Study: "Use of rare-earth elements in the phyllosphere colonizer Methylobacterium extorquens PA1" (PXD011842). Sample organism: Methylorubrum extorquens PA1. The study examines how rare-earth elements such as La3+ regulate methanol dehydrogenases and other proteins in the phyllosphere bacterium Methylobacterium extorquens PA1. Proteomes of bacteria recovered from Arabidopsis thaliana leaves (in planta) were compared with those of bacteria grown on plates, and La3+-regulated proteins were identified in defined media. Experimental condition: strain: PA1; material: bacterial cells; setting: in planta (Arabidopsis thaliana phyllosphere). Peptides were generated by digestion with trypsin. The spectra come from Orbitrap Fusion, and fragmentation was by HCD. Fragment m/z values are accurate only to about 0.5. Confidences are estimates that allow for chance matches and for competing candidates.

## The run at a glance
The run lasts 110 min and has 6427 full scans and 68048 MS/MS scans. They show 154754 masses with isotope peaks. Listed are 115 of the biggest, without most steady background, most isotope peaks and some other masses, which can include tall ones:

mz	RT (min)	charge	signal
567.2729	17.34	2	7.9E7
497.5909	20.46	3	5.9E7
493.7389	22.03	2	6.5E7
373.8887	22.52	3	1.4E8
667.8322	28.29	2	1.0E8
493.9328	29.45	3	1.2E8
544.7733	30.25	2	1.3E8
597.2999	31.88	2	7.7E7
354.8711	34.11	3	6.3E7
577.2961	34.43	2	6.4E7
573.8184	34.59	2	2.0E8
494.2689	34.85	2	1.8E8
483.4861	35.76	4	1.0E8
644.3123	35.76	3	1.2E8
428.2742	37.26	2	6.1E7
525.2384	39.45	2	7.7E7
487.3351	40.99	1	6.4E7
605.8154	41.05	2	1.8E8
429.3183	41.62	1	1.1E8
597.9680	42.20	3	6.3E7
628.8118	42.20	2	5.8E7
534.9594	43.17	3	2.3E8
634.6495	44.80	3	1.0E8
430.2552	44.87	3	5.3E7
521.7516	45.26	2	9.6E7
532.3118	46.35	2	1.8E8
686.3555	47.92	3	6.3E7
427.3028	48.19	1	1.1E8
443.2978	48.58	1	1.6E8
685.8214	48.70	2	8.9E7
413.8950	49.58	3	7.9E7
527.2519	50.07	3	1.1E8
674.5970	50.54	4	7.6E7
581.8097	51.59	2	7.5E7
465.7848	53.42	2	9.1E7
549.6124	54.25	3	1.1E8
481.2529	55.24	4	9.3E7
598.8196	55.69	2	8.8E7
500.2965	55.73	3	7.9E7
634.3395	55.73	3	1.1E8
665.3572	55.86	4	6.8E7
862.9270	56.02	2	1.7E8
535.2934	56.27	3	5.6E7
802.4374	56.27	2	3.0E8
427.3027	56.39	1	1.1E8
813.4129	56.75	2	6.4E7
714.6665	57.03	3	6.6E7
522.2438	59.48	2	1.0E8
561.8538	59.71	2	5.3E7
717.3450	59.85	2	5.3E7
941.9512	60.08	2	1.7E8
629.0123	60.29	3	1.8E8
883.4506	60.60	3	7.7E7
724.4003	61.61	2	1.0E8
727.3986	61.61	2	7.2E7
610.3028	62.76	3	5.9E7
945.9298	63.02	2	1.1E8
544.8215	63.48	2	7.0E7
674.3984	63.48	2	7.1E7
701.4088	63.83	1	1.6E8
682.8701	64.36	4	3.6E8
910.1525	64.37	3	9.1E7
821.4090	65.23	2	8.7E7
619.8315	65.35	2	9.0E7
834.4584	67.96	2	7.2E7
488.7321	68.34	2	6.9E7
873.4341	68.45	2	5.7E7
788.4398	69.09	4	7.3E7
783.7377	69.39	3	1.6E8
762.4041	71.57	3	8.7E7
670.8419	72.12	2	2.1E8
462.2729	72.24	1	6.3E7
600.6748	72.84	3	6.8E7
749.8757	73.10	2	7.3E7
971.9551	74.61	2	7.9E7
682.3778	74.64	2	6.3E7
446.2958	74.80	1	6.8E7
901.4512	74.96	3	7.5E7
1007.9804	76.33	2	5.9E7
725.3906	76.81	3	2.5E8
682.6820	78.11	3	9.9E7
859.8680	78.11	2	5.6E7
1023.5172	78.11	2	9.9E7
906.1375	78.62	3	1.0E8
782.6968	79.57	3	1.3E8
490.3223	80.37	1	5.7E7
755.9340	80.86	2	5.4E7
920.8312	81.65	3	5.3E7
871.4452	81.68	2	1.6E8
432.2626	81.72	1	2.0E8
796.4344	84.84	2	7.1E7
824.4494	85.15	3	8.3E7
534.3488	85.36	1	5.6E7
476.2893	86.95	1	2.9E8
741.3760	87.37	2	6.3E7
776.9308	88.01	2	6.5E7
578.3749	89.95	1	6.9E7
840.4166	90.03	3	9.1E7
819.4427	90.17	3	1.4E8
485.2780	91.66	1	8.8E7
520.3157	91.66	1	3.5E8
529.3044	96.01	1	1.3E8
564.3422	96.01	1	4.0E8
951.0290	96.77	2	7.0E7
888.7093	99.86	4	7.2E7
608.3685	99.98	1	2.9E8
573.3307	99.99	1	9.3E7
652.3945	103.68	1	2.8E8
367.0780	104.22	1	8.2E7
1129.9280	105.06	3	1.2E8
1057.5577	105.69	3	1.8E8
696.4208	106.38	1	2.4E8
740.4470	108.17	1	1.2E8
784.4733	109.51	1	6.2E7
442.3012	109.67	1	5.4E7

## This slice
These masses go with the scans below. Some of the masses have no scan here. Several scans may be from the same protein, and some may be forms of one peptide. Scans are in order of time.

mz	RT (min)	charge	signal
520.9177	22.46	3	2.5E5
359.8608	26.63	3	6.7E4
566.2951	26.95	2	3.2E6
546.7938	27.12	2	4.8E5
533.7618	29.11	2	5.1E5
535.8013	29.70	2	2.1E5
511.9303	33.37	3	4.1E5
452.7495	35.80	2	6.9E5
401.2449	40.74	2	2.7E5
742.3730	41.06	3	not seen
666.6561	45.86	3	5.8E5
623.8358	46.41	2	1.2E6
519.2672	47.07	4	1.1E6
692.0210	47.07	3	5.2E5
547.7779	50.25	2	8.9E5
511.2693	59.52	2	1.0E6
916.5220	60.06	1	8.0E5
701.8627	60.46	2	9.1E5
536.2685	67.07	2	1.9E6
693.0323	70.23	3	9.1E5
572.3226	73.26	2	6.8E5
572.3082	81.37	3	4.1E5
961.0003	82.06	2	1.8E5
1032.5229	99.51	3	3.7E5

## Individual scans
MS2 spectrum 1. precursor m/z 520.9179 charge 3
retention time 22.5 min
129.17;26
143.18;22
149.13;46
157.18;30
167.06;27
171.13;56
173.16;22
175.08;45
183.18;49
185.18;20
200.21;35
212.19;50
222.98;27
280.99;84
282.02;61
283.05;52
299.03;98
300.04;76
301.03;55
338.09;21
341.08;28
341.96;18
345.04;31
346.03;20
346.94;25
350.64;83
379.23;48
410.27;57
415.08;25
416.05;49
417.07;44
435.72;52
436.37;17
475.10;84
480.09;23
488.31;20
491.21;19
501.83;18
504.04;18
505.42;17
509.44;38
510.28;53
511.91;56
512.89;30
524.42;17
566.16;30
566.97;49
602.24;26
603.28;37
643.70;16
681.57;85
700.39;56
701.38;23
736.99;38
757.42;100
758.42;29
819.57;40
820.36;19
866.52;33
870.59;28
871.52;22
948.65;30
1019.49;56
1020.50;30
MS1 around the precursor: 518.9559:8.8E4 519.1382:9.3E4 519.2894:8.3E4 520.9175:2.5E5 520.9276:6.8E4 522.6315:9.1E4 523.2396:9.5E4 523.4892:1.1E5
Peptide call: AQGTALAESEQHYR [confident]
Protein: histidine kinase (KEC54_22770, A0AAX3WCC5, Methylorubrum extorquens)
Fragment matches: 175.08 y1; 338.09 y2; 603.28 y4; 819.57 y6; 1019.49 y8; 510.28 y8^2+; 566.97 y9^2+; 602.24 y10^2+; 435.72 y11^3+; 681.57 y12^2+; 200.21 b2; 129.17 b3^2+; 415.08 b9^2+; 480.09 b10^2+; 341.08 b4-NH3; 475.10 y3 or y7^2+; 1020.50 y8 isotope

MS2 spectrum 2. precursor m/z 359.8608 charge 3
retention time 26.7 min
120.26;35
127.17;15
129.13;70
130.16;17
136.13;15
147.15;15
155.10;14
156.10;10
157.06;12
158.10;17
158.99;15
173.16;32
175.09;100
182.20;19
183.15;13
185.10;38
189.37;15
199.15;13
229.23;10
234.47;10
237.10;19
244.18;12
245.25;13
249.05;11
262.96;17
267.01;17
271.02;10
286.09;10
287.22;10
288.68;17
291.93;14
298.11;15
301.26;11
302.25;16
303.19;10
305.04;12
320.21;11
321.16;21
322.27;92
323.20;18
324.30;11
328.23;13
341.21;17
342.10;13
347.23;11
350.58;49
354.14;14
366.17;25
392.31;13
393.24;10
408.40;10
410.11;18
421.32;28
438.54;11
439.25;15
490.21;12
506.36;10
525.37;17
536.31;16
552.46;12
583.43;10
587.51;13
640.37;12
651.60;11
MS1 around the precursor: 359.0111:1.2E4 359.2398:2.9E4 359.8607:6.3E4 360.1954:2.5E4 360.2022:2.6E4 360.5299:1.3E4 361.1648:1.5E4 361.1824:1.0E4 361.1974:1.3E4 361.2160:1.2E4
Peptide call: QAKVDDVFR [fairly confident]
Protein: Ubiquinone/menaquinone biosynthesis C-methyltransferase UbiE (ubiE, B7L2M9, Methylorubrum extorquens)
Fragment matches: 175.09 y1; 322.27 y2; 421.32 y3; 536.31 y4; 328.23 b3; 120.26 Imm-F

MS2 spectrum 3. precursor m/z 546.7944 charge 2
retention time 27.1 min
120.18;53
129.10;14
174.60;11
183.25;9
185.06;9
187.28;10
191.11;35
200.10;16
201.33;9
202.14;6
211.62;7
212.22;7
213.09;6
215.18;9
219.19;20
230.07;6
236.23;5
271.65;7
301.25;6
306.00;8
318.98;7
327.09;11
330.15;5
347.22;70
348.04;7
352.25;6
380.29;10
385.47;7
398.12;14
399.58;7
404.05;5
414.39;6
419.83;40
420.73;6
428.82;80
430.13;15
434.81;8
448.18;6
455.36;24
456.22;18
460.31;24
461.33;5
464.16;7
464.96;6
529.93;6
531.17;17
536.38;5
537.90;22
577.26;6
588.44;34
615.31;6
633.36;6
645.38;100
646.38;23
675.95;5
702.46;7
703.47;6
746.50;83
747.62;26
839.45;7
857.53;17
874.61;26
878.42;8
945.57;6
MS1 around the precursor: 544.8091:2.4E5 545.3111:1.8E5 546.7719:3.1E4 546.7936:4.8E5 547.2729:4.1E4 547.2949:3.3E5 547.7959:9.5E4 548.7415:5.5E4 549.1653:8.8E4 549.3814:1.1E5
Peptide call: FAQTGGAITAR [confident]
Protein: Apolipoprotein A1/A4/E (KEC54_25680, A0AAX3WDI4, Methylorubrum extorquens)
Fragment matches: 460.31 y4; 588.44 y6; 645.38 y7; 746.50 y8; 874.61 y9; 945.57 y10; 219.19 b2; 448.18 b4; 633.36 b7; 857.53 y9-NH3; 428.82 y9-H2O^2+; 430.13 b4-H2O; 615.31 b7-H2O; 191.11 a2; 347.22 y3 or b3; 537.90 precursor-H2O^2+; 461.33 y4 isotope; 646.38 y7 isotope; 747.62 y8 isotope

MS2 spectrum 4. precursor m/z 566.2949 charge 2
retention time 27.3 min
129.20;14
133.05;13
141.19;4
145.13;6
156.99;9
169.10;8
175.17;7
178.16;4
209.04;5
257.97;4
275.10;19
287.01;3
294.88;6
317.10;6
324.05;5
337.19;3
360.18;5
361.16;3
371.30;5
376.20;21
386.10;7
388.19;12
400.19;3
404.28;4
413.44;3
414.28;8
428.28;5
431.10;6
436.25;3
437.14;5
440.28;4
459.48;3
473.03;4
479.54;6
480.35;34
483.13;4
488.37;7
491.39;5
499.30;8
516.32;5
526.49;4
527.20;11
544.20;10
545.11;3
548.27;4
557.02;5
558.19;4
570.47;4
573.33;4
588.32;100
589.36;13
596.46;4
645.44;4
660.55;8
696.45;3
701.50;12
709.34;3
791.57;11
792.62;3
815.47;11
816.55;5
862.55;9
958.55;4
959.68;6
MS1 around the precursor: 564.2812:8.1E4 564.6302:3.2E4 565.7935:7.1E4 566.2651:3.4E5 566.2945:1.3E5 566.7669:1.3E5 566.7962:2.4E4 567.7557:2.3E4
Peptide call: no reliable match

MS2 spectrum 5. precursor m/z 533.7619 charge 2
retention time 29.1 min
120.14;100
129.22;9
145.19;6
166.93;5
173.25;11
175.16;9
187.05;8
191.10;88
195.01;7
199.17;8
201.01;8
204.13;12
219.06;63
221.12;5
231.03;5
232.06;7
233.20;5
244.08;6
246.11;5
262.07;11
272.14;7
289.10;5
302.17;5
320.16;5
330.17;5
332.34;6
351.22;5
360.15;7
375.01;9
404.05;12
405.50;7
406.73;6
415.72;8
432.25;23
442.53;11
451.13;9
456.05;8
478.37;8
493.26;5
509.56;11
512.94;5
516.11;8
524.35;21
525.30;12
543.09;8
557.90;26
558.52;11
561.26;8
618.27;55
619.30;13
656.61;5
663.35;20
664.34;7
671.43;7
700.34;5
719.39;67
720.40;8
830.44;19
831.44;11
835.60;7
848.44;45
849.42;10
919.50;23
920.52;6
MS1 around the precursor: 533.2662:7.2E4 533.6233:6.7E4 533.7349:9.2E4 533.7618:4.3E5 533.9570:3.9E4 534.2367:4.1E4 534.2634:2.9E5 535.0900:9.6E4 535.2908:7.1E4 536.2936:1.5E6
Peptide call: FAETGEGLSR [confident]
Protein: Apolipoprotein A1/A4/E (KEC54_25680, A0AAX3WDI4, Methylorubrum extorquens)
Fragment matches: 175.16 y1; 262.07 y2; 432.25 y4; 561.26 y5; 618.27 y6; 719.39 y7; 360.15 y7^2+; 848.44 y8; 919.50 y9; 219.06 b2; 244.08 y2-H2O; 830.44 y8-H2O; 201.01 b2-H2O; 330.17 b3-H2O; 191.10 a2; 320.16 a3; 619.30 y6 isotope; 720.40 y7 isotope; 849.42 y8 isotope; 920.52 y9 isotope

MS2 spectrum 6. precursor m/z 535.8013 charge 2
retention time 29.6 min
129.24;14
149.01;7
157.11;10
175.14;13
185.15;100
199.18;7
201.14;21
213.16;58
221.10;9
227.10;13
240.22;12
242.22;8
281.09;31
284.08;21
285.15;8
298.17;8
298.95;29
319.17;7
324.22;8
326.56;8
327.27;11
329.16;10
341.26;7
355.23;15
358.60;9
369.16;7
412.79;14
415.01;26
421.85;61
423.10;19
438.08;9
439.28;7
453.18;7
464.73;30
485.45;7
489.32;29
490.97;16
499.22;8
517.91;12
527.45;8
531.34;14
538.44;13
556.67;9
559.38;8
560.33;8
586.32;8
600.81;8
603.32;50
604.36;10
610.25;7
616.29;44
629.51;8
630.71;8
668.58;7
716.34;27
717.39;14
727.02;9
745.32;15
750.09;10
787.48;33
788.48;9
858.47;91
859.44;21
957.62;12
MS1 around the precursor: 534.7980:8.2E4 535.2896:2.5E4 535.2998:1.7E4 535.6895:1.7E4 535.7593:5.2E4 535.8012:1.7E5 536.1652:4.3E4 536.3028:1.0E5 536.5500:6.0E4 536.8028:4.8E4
Peptide call: IVAAINGAGER [confident]
Protein: Apolipoprotein A1/A4/E (KEC54_25680, A0AAX3WDI4, Methylorubrum extorquens)
Fragment matches: 175.14 y1; 489.32 y5; 603.32 y6; 716.34 y7; 787.48 y8; 858.47 y9; 957.62 y10; 213.16 b2; 284.08 b3; 355.23 b4; 157.11 y1-H2O; 586.32 y6-NH3; 185.15 a2; 327.27 a4; 604.36 y6 isotope; 717.39 y7 isotope; 788.48 y8 isotope; 859.44 y9 isotope

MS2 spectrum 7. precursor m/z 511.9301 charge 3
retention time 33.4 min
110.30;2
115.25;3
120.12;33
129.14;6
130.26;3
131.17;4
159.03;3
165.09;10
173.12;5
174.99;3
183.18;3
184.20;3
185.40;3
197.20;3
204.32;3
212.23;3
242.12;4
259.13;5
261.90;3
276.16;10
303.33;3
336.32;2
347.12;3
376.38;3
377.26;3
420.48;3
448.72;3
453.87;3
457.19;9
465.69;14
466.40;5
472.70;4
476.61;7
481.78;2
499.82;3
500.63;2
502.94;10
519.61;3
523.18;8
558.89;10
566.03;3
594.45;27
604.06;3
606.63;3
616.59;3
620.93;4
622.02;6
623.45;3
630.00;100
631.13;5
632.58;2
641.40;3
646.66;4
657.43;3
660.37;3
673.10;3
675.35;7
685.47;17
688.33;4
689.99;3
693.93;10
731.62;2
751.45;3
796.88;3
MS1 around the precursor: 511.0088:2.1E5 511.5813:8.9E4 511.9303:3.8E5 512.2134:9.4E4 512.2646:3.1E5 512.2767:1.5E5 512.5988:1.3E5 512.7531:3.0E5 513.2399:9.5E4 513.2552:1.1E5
Peptide call: FQAAADRVGGELGSR [confident]
Protein: Apolipoprotein A1/A4/E (KEC54_25680, A0AAX3WDI4, Methylorubrum extorquens)
Fragment matches: 675.35 y7; 465.69 y9^2+; 523.18 y10^2+; 558.89 y11^2+; 594.45 y12^2+; 630.00 y13^2+; 693.93 y14^2+; 276.16 b2; 347.12 b3; 120.12 Imm-F

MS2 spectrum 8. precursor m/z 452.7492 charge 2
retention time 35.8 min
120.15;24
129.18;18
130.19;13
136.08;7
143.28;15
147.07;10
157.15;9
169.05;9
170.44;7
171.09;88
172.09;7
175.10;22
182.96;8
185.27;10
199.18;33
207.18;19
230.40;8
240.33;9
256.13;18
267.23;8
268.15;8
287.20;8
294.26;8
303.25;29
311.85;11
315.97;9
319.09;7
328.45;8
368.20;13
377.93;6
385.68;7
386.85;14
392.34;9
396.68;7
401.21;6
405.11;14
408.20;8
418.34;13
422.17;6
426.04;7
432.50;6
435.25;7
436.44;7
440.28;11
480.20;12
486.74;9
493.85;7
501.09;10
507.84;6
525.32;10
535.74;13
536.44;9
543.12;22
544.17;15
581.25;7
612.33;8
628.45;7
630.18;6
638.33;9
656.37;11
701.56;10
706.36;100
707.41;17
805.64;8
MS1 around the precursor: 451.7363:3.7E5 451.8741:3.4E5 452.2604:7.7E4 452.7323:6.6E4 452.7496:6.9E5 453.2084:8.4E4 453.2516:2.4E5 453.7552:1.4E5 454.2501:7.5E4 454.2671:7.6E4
Peptide call: VVGLMTER [fairly confident]
Protein: Apolipoprotein A1/A4/E (KEC54_25680, A0AAX3WDI4, Methylorubrum extorquens)
Fragment matches: 175.10 y1; 405.11 y3; 706.36 y6; 199.18 b2; 256.13 b3; 157.15 y1-H2O; 287.20 y2-NH3; 171.09 a2; 707.41 y6 isotope

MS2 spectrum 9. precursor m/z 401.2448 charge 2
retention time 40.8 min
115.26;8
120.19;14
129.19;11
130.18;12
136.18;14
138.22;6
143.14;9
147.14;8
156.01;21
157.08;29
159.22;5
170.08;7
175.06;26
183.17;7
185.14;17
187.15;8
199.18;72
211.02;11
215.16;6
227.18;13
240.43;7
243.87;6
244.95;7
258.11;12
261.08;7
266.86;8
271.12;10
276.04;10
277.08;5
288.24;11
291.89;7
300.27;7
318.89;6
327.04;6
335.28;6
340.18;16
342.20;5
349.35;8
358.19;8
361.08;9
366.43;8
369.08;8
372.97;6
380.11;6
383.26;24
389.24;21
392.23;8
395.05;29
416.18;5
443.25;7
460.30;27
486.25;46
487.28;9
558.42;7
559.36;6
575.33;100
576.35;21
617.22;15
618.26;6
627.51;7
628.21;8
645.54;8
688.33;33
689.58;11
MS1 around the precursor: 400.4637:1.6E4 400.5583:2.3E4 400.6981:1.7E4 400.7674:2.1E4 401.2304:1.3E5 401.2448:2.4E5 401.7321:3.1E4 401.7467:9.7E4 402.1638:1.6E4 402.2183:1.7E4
Peptide call: LLDATLR [confident]
Protein: Methylenetetrahydrofolate--tRNA-(uracil-5-)-methyltransferase TrmFO (trmFO, A9VXT4, Methylorubrum extorquens)
Fragment matches: 175.06 y1; 288.24 y2; 389.24 y3; 460.30 y4; 575.33 y5; 688.33 y6; 227.18 b2; 342.20 b3; 627.51 b6; 157.08 y1-H2O; 443.25 y4-NH3; 199.18 a2; 486.25 a5; 392.23 precursor-H2O^2+; 576.35 y5 isotope

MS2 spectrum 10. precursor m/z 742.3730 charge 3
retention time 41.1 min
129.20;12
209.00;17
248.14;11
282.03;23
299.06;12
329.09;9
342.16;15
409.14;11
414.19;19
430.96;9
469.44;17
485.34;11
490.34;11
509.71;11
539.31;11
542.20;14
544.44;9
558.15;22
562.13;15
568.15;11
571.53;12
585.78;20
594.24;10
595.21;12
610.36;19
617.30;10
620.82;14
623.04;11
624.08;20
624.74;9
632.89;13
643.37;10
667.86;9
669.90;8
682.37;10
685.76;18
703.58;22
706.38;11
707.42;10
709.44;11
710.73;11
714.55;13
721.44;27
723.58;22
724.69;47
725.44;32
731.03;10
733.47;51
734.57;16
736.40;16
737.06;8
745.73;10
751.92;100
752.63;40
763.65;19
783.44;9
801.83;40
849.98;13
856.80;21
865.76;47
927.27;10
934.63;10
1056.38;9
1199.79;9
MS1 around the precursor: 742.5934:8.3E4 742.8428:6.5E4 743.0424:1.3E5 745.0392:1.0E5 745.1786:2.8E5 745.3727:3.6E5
Peptide call: TADAHQVPAGGALAVDREGFSR [fairly confident]
Protein: Methylenetetrahydrofolate--tRNA-(uracil-5-)-methyltransferase TrmFO (trmFO, A9VXT4, Methylorubrum extorquens)
Fragment matches: 409.14 y3; 595.21 y5; 667.86 y13^2+; 703.58 y14^2+; 469.44 y14^3+; 751.92 y15^2+; 801.83 y16^2+; 865.76 y17^2+; 624.08 b6; 733.47 y6-H2O; 706.38 b7-NH3; 736.40 precursor-H2O^3+; 734.57 y6-H2O isotope

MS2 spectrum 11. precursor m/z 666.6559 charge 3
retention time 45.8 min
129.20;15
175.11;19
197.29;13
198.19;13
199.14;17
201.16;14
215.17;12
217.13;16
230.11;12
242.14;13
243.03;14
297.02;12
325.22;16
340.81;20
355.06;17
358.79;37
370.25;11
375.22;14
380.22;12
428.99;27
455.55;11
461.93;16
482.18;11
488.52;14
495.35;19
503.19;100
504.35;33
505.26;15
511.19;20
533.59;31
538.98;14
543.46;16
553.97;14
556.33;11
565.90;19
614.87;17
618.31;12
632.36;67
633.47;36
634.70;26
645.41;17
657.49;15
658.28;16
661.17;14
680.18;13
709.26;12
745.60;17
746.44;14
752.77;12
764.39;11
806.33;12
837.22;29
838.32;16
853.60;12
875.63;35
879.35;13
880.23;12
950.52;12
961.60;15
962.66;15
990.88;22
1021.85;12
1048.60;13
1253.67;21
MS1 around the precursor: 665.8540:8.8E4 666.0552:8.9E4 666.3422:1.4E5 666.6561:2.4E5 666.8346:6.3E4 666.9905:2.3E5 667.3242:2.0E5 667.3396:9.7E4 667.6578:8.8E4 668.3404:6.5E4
Peptide call: GAIAGSHENLSSELEGAAER [confident]
Protein: Apolipoprotein A1/A4/E (KEC54_25680, A0AAX3WDI4, Methylorubrum extorquens)
Fragment matches: 175.11 y1; 375.22 y3; 503.19 y5; 632.36 y6; 745.60 y7; 961.60 y9; 1048.60 y10; 879.35 y17^2+; 129.20 b2; 242.14 b3; 370.25 b5; 837.22 b9; 950.52 b10; 1253.67 b13; 553.97 b12-H2O^2+; 504.35 y5 isotope; 633.47 y6 isotope; 838.32 b9 isotope

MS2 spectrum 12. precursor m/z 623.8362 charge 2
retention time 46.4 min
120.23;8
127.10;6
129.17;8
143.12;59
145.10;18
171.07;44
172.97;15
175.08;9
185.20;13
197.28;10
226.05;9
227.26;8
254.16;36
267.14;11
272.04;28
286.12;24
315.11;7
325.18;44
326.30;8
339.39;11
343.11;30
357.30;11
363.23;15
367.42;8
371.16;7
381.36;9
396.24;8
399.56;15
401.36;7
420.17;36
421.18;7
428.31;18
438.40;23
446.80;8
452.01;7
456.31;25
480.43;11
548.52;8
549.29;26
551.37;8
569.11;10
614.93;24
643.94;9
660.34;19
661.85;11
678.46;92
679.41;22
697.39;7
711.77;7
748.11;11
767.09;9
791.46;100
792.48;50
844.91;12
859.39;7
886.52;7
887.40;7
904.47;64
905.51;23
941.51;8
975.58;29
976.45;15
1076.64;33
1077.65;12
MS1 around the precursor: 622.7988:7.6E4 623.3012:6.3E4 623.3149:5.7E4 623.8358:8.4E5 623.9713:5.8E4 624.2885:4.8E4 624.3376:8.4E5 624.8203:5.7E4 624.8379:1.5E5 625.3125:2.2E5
Peptide call: AVTALIEEGTSR [confident]
Protein: a variant or close relative of Apolipoprotein A1/A4/E (KEC54_25680, A0AAX3WDI4, Methylorubrum extorquens)
Fragment matches: 175.08 y1; 363.23 y3; 420.17 y4; 549.29 y5; 678.46 y6; 791.46 y7; 396.24 y7^2+; 904.47 y8; 975.58 y9; 1076.64 y10; 171.07 b2; 272.04 b3; 343.11 b4; 456.31 b5; 660.34 y6-H2O; 886.52 y8-H2O; 254.16 b3-H2O; 325.18 b4-H2O; 438.40 b5-H2O; 551.37 b6-H2O; 143.12 a2; 315.11 a4; 428.31 a5; 614.93 precursor-H2O^2+; 421.18 y4 isotope; 679.41 y6 isotope; 792.48 y7 isotope; 905.51 y8 isotope; 976.45 y9 isotope; 1077.65 y10 isotope

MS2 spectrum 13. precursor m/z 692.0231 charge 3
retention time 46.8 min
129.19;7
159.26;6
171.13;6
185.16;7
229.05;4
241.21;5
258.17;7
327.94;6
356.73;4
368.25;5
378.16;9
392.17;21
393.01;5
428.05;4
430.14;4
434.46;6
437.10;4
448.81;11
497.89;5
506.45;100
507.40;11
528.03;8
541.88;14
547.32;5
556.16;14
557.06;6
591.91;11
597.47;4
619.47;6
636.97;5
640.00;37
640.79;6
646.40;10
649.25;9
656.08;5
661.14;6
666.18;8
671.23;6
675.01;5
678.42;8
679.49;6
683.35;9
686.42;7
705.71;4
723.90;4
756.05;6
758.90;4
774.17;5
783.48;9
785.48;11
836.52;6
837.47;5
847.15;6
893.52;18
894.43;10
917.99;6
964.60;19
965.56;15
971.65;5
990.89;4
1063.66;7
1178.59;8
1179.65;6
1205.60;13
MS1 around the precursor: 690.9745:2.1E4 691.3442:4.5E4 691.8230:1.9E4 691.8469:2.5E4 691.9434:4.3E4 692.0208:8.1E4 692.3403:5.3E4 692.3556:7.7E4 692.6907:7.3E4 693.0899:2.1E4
Peptide call: TRPYQHLDVAGGTGDIAFR [confident]
Protein: Ubiquinone/menaquinone biosynthesis C-methyltransferase UbiE (ubiE, B7L2M9, Methylorubrum extorquens)
Fragment matches: 506.45 y4; 678.42 y6; 836.52 y8; 893.52 y9; 964.60 y10; 1063.66 y11; 1178.59 y12; 258.17 b2; 783.48 b6; 392.17 b6^2+; 448.81 b7^2+; 556.16 b9^2+; 241.21 b2-NH3; 646.40 b5 or y13^2+; 507.40 y4 isotope; 894.43 y9 isotope; 965.56 y10 isotope; 1179.65 y12 isotope

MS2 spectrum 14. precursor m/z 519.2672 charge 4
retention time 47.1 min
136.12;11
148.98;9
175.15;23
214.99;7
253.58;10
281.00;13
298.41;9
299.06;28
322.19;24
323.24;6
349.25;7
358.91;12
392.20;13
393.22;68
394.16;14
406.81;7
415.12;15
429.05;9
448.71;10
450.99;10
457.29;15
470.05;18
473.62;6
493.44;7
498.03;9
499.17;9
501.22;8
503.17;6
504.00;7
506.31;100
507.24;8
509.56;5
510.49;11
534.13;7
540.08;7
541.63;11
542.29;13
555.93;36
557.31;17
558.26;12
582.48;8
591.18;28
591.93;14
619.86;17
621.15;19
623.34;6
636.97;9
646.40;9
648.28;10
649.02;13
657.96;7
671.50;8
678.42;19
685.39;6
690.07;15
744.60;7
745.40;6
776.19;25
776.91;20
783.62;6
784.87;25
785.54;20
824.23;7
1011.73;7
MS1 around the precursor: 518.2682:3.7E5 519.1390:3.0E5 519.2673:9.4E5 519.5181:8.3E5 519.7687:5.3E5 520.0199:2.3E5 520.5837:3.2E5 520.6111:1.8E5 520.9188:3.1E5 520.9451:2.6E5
Same neutral mass as scan 13, at another charge and at about the same time. Shared peaks include that scan's b6^2+, b7^2+, b9^2+, y4 and y6.
Peptide call: TRPYQHLDVAGGTGDIAFR [confident]
Protein: Ubiquinone/menaquinone biosynthesis C-methyltransferase UbiE (ubiE, B7L2M9, Methylorubrum extorquens)
Fragment matches: 175.15 y1; 322.19 y2; 393.22 y3; 506.31 y4; 678.42 y6; 392.20 b6^2+; 448.71 b7^2+; 555.93 b9^2+; 591.18 b10^2+; 619.86 b11^2+; 648.28 b12^2+; 784.87 b15^2+; 501.22 b4-NH3; 582.48 b10-H2O^2+; 690.07 b13-H2O^2+; 646.40 b5 or y13^2+; 136.12 Imm-Y; 394.16 y3 isotope; 507.24 y4 isotope

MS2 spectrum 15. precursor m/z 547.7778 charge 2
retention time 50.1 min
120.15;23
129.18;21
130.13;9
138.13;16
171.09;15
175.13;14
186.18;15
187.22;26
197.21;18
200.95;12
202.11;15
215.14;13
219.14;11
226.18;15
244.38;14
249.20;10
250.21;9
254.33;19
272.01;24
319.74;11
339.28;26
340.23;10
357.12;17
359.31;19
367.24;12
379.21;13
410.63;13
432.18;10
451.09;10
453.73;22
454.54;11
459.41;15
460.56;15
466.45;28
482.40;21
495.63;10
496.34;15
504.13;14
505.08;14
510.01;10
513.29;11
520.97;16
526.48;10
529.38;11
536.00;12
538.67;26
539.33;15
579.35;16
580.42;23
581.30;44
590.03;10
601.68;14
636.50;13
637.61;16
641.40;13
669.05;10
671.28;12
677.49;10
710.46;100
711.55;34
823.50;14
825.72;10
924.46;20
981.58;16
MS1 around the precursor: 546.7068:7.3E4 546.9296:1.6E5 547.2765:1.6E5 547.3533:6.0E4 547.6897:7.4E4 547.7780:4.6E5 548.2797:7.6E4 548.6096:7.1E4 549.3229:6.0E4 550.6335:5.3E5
Peptide call: LGTLEDSFGR [confident]
Protein: Apolipoprotein A1/A4/E (KEC54_25680, A0AAX3WDI4, Methylorubrum extorquens)
Fragment matches: 175.13 y1; 379.21 y3; 466.45 y4; 581.30 y5; 710.46 y6; 823.50 y7; 924.46 y8; 981.58 y9; 171.09 b2; 215.14 y2-NH3; 254.33 b3-H2O; 367.24 b4-H2O; 496.34 b5-H2O; 120.15 Imm-F; 711.55 y6 isotope

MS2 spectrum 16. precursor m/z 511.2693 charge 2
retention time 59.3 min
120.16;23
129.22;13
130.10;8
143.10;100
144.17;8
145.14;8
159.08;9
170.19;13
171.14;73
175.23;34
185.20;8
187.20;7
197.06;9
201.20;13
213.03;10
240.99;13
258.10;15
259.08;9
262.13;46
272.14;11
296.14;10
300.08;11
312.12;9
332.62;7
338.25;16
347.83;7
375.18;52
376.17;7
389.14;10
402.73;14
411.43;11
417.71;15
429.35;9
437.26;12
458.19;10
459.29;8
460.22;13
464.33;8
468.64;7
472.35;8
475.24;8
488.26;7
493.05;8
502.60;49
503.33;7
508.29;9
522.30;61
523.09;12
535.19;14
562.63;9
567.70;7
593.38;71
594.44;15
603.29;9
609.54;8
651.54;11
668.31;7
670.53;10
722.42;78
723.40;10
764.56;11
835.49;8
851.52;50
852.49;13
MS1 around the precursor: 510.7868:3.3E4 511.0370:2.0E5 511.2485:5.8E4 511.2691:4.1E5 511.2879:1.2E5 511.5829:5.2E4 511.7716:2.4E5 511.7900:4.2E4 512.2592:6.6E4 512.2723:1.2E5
Peptide call: GLEEAFLSR [confident]
Protein: Apolipoprotein A1/A4/E (KEC54_25680, A0AAX3WDI4, Methylorubrum extorquens)
Fragment matches: 175.23 y1; 262.13 y2; 375.18 y3; 522.30 y4; 593.38 y5; 722.42 y6; 851.52 y7; 171.14 b2; 300.08 b3; 429.35 b4; 143.10 a2; 272.14 a3; 502.60 precursor-H2O^2+; 120.16 Imm-F; 376.17 y3 isotope; 594.44 y5 isotope; 723.40 y6 isotope; 852.49 y7 isotope

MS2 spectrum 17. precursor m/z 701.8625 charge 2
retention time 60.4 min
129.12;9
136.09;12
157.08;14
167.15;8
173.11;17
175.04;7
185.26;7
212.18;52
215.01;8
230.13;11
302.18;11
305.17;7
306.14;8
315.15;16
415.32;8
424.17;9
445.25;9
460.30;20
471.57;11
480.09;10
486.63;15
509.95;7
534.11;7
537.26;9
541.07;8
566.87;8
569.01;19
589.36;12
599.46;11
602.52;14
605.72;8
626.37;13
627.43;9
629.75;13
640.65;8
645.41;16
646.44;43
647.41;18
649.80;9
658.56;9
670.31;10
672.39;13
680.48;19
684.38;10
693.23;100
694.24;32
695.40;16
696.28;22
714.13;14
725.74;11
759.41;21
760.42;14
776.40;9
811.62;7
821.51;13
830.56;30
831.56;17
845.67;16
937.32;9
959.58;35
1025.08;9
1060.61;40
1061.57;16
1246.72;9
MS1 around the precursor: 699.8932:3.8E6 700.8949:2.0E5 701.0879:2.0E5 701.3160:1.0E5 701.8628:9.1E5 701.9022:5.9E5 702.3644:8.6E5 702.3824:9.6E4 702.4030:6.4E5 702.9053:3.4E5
Peptide call: GTAITEALGEVGER [confident]
Protein: Apolipoprotein A1/A4/E (KEC54_25680, A0AAX3WDI4, Methylorubrum extorquens)
Fragment matches: 175.04 y1; 460.30 y4; 589.36 y5; 646.44 y6; 759.41 y7; 830.56 y8; 959.58 y9; 1060.61 y10; 230.13 b3; 212.18 b3-H2O; 626.37 b7-H2O; 693.23 precursor-H2O^2+; 647.41 y6 isotope; 831.56 y8 isotope; 1061.57 y10 isotope

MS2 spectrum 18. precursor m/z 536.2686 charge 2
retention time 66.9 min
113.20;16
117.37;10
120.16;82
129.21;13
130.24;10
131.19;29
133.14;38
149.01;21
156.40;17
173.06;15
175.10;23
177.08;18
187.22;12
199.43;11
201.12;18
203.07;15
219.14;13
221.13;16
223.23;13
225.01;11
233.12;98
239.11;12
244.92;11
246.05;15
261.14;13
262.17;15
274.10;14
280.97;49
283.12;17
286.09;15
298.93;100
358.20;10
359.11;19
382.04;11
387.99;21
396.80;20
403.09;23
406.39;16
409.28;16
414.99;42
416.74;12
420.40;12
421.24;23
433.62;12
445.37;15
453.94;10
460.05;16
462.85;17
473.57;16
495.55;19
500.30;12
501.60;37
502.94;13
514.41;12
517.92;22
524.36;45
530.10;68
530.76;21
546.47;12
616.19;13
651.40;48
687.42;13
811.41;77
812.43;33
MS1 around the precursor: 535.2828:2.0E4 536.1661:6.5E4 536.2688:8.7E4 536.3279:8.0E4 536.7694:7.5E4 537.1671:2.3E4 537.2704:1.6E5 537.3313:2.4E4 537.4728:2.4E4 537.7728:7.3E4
Peptide call: FLC[Carbamidomethyl]LEFSR [confident]
Protein: Ubiquinone/menaquinone biosynthesis C-methyltransferase UbiE (ubiE, B7L2M9, Methylorubrum extorquens)
Fragment matches: 175.10 y1; 262.17 y2; 409.28 y3; 651.40 y5; 811.41 y6; 406.39 y6^2+; 462.85 y7^2+; 261.14 b2; 421.24 b3; 403.09 b3-H2O; 233.12 a2; 812.43 y6 isotope

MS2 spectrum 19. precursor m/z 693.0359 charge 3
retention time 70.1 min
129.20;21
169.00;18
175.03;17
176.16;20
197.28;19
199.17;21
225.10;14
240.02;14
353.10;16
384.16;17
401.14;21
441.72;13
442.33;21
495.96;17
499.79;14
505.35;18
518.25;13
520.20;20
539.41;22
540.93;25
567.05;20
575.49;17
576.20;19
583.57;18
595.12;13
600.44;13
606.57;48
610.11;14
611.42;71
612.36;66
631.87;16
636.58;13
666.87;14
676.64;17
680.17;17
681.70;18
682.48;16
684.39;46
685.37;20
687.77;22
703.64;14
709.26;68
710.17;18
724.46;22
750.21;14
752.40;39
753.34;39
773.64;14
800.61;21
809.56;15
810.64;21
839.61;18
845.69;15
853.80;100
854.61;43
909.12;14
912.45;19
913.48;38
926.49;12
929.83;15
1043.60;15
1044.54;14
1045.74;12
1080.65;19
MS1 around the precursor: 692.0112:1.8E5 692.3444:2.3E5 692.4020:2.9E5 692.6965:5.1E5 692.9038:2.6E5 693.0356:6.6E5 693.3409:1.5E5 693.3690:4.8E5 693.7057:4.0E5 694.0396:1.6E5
Peptide call: RTPTLDIDPAASDLPLPER [confident]
Protein: Apolipoprotein A1/A4/E (KEC54_25680, A0AAX3WDI4, Methylorubrum extorquens)
Fragment matches: 175.03 y1; 401.14 y3; 611.42 y5; 724.46 y6; 926.49 y8; 583.57 y11^2+; 684.39 b6; 912.45 b8; 505.35 b9^2+; 1080.65 b10; 540.93 b10^2+; 384.16 y3-NH3; 685.37 b6 isotope

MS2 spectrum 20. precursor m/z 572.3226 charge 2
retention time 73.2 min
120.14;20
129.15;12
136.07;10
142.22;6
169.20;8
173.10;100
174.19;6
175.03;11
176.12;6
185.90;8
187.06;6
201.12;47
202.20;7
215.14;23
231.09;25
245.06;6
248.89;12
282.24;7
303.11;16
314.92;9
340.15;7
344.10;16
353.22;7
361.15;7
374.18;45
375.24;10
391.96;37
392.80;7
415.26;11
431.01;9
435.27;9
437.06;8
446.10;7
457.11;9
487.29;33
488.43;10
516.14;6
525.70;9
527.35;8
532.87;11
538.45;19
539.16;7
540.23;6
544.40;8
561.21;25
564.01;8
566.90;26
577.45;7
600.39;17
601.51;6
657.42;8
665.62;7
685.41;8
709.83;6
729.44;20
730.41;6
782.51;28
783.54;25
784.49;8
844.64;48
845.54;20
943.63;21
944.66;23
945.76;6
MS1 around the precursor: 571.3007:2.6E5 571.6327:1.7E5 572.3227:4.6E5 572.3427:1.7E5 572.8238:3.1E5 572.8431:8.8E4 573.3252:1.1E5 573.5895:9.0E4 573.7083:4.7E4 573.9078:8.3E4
Peptide call: SLVDELIAQR [confident]
Protein: Apolipoprotein A1/A4/E (KEC54_25680, A0AAX3WDI4, Methylorubrum extorquens)
Fragment matches: 175.03 y1; 303.11 y2; 374.18 y3; 487.29 y4; 600.39 y5; 729.44 y6; 844.64 y7; 943.63 y8; 201.12 b2; 415.26 b4; 544.40 b5; 657.42 b6; 282.24 b3-H2O; 173.10 a2; 375.24 y3 isotope; 488.43 y4 isotope; 601.51 y5 isotope; 730.41 y6 isotope; 845.54 y7 isotope

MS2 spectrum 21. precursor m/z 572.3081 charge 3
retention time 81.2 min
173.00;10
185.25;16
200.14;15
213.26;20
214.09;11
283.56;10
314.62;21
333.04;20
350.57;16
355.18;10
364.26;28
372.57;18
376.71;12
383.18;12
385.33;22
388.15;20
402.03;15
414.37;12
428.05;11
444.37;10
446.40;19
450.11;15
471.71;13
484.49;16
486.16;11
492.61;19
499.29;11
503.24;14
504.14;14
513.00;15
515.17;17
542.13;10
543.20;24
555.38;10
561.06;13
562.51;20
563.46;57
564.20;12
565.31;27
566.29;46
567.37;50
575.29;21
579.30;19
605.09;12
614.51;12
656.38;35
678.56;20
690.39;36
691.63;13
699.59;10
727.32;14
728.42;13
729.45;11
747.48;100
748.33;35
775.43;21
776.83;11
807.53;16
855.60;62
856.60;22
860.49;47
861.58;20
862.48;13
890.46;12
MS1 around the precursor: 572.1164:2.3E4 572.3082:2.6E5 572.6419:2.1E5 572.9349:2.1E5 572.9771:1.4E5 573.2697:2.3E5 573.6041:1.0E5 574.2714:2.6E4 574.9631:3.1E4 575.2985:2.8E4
Peptide call: SLRDALAQIGDELSAR [confident]
Protein: Apolipoprotein A1/A4/E (KEC54_25680, A0AAX3WDI4, Methylorubrum extorquens)
Fragment matches: 333.04 y3; 446.40 y4; 575.29 y5; 690.39 y6; 747.48 y7; 860.49 y8; 543.20 b5; 656.38 b6; 727.32 b7; 364.26 b7^2+; 855.60 b8; 566.29 precursor-H2O^3+; 748.33 y7 isotope; 856.60 b8 isotope; 861.58 y8 isotope

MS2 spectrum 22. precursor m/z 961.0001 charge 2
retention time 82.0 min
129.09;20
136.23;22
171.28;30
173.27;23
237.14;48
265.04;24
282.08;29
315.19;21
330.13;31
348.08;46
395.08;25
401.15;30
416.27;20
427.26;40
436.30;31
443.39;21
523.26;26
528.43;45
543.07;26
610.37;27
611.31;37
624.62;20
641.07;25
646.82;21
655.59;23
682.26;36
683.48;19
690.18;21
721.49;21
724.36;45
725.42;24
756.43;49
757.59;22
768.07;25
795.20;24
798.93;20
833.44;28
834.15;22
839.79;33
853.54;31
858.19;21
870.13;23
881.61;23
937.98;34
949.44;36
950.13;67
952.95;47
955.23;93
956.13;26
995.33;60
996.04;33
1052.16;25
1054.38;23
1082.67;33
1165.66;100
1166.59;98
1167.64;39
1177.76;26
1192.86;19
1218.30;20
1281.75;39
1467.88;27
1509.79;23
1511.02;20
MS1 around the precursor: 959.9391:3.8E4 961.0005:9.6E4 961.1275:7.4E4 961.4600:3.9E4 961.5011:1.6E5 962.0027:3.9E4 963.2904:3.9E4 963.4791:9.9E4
Relative to scan 19, the neutral mass is about 156.10 Da lighter. The peaks in common include scan 19's y3, y5 and y6. Moved by the same mass: that scan's b6 to 528.43 (b5 here), b8 to 756.43 (b7 here).
Peptide call: TPTLDIDPAASDLPLPER [confident]
Protein: Apolipoprotein A1/A4/E (KEC54_25680, A0AAX3WDI4, Methylorubrum extorquens)
Fragment matches: 401.15 y3; 611.31 y5; 724.36 y6; 839.79 y7; 1165.66 y11; 641.07 y12^2+; 528.43 b5; 756.43 b7; 853.54 b8; 995.33 b10; 1082.67 b11; 282.08 b3-H2O; 395.08 b4-H2O; 171.28 a2; 952.95 precursor-NH3^2+; 725.42 y6 isotope; 757.59 b7 isotope

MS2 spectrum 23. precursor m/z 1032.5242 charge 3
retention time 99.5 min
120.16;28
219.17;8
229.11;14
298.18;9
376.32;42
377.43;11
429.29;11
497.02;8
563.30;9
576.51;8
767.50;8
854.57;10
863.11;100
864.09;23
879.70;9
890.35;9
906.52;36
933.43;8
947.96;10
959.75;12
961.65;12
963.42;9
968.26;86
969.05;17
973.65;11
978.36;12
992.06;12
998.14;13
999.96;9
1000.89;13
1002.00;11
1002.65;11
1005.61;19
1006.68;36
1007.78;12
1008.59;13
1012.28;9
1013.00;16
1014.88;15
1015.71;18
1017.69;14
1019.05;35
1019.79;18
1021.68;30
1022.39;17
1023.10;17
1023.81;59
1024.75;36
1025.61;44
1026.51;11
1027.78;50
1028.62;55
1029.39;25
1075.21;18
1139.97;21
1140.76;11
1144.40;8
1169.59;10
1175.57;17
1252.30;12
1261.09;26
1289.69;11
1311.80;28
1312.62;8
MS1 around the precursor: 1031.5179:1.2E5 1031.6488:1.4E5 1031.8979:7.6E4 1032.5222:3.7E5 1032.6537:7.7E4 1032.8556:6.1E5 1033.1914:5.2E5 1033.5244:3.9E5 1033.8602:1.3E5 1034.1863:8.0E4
Peptide call: IDFVTGNAETLPLPSNHFDSYTIAFGIR [fairly confident]
Protein: Ubiquinone/menaquinone biosynthesis C-methyltransferase UbiE (ubiE, B7L2M9, Methylorubrum extorquens)
Fragment matches: 563.30 y5; 1027.78 y9; 1289.69 y11; 863.11 y15^2+; 968.26 y17^2+; 1075.21 y19^2+; 1139.97 y20^2+; 1175.57 y21^2+; 1261.09 y23^2+; 229.11 b2; 376.32 b3; 576.51 b5; 1015.71 y18-H2O^2+; 1144.40 b11-NH3; 120.16 Imm-F; 377.43 b3 isotope

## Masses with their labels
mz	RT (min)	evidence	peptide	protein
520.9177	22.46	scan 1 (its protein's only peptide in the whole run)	AQGTALAESEQHYR	histidine kinase (A0AAX3WCC5) (rests on one peptide)
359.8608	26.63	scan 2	QAKVDDVFR	ubiE
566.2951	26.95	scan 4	no label	-
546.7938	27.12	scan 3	FAQTGGAITAR	Apolipoprotein A1/A4/E (A0AAX3WDI4)
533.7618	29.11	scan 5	FAETGEGLSR	Apolipoprotein A1/A4/E (A0AAX3WDI4)
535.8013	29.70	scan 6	IVAAINGAGER	Apolipoprotein A1/A4/E (A0AAX3WDI4)
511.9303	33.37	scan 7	FQAAADRVGGELGSR	Apolipoprotein A1/A4/E (A0AAX3WDI4)
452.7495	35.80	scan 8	VVGLMTER	Apolipoprotein A1/A4/E (A0AAX3WDI4)
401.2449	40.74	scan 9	LLDATLR	trmFO
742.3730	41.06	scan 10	TADAHQVPAGGALAVDREGFSR	trmFO
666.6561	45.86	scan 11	GAIAGSHENLSSELEGAAER	Apolipoprotein A1/A4/E (A0AAX3WDI4)
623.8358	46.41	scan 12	AVTALIEEGTSR	a variant or close relative of Apolipoprotein A1/A4/E (A0AAX3WDI4)
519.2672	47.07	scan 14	TRPYQHLDVAGGTGDIAFR	ubiE
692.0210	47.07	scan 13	TRPYQHLDVAGGTGDIAFR	ubiE
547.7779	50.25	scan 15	LGTLEDSFGR	Apolipoprotein A1/A4/E (A0AAX3WDI4)
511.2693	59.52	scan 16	GLEEAFLSR	Apolipoprotein A1/A4/E (A0AAX3WDI4)
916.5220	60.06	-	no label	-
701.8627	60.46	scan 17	GTAITEALGEVGER	Apolipoprotein A1/A4/E (A0AAX3WDI4)
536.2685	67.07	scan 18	FLC[Carbamidomethyl]LEFSR	ubiE
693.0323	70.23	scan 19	RTPTLDIDPAASDLPLPER	Apolipoprotein A1/A4/E (A0AAX3WDI4)
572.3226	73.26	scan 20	SLVDELIAQR	Apolipoprotein A1/A4/E (A0AAX3WDI4)
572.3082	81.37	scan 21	SLRDALAQIGDELSAR	Apolipoprotein A1/A4/E (A0AAX3WDI4)
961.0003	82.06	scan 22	TPTLDIDPAASDLPLPER	Apolipoprotein A1/A4/E (A0AAX3WDI4)
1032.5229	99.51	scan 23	IDFVTGNAETLPLPSNHFDSYTIAFGIR	ubiE

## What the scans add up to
- Scans 2, 13, 14, 18 and 23: 4 peptides of Ubiquinone/menaquinone biosynthesis C-methyltransferase UbiE (ubiE, B7L2M9, Methylorubrum extorquens). These scans cover residues 28-36, 70-88, 124-151 and 173-180 of its 259 residues.
- Scans 3, 5, 6, 7, 8, 11, 12, 15, 16, 17, 19, 20, 21 and 22: 14 peptides of Apolipoprotein A1/A4/E (KEC54_25680, A0AAX3WDI4, Methylorubrum extorquens) or of its close relatives.
- Scans 9 and 10: 2 peptides of Methylenetetrahydrofolate--tRNA-(uracil-5-)-methyltransferase TrmFO (trmFO, A9VXT4, Methylorubrum extorquens). These scans cover residues 83-104 and 331-337 of its 474 residues.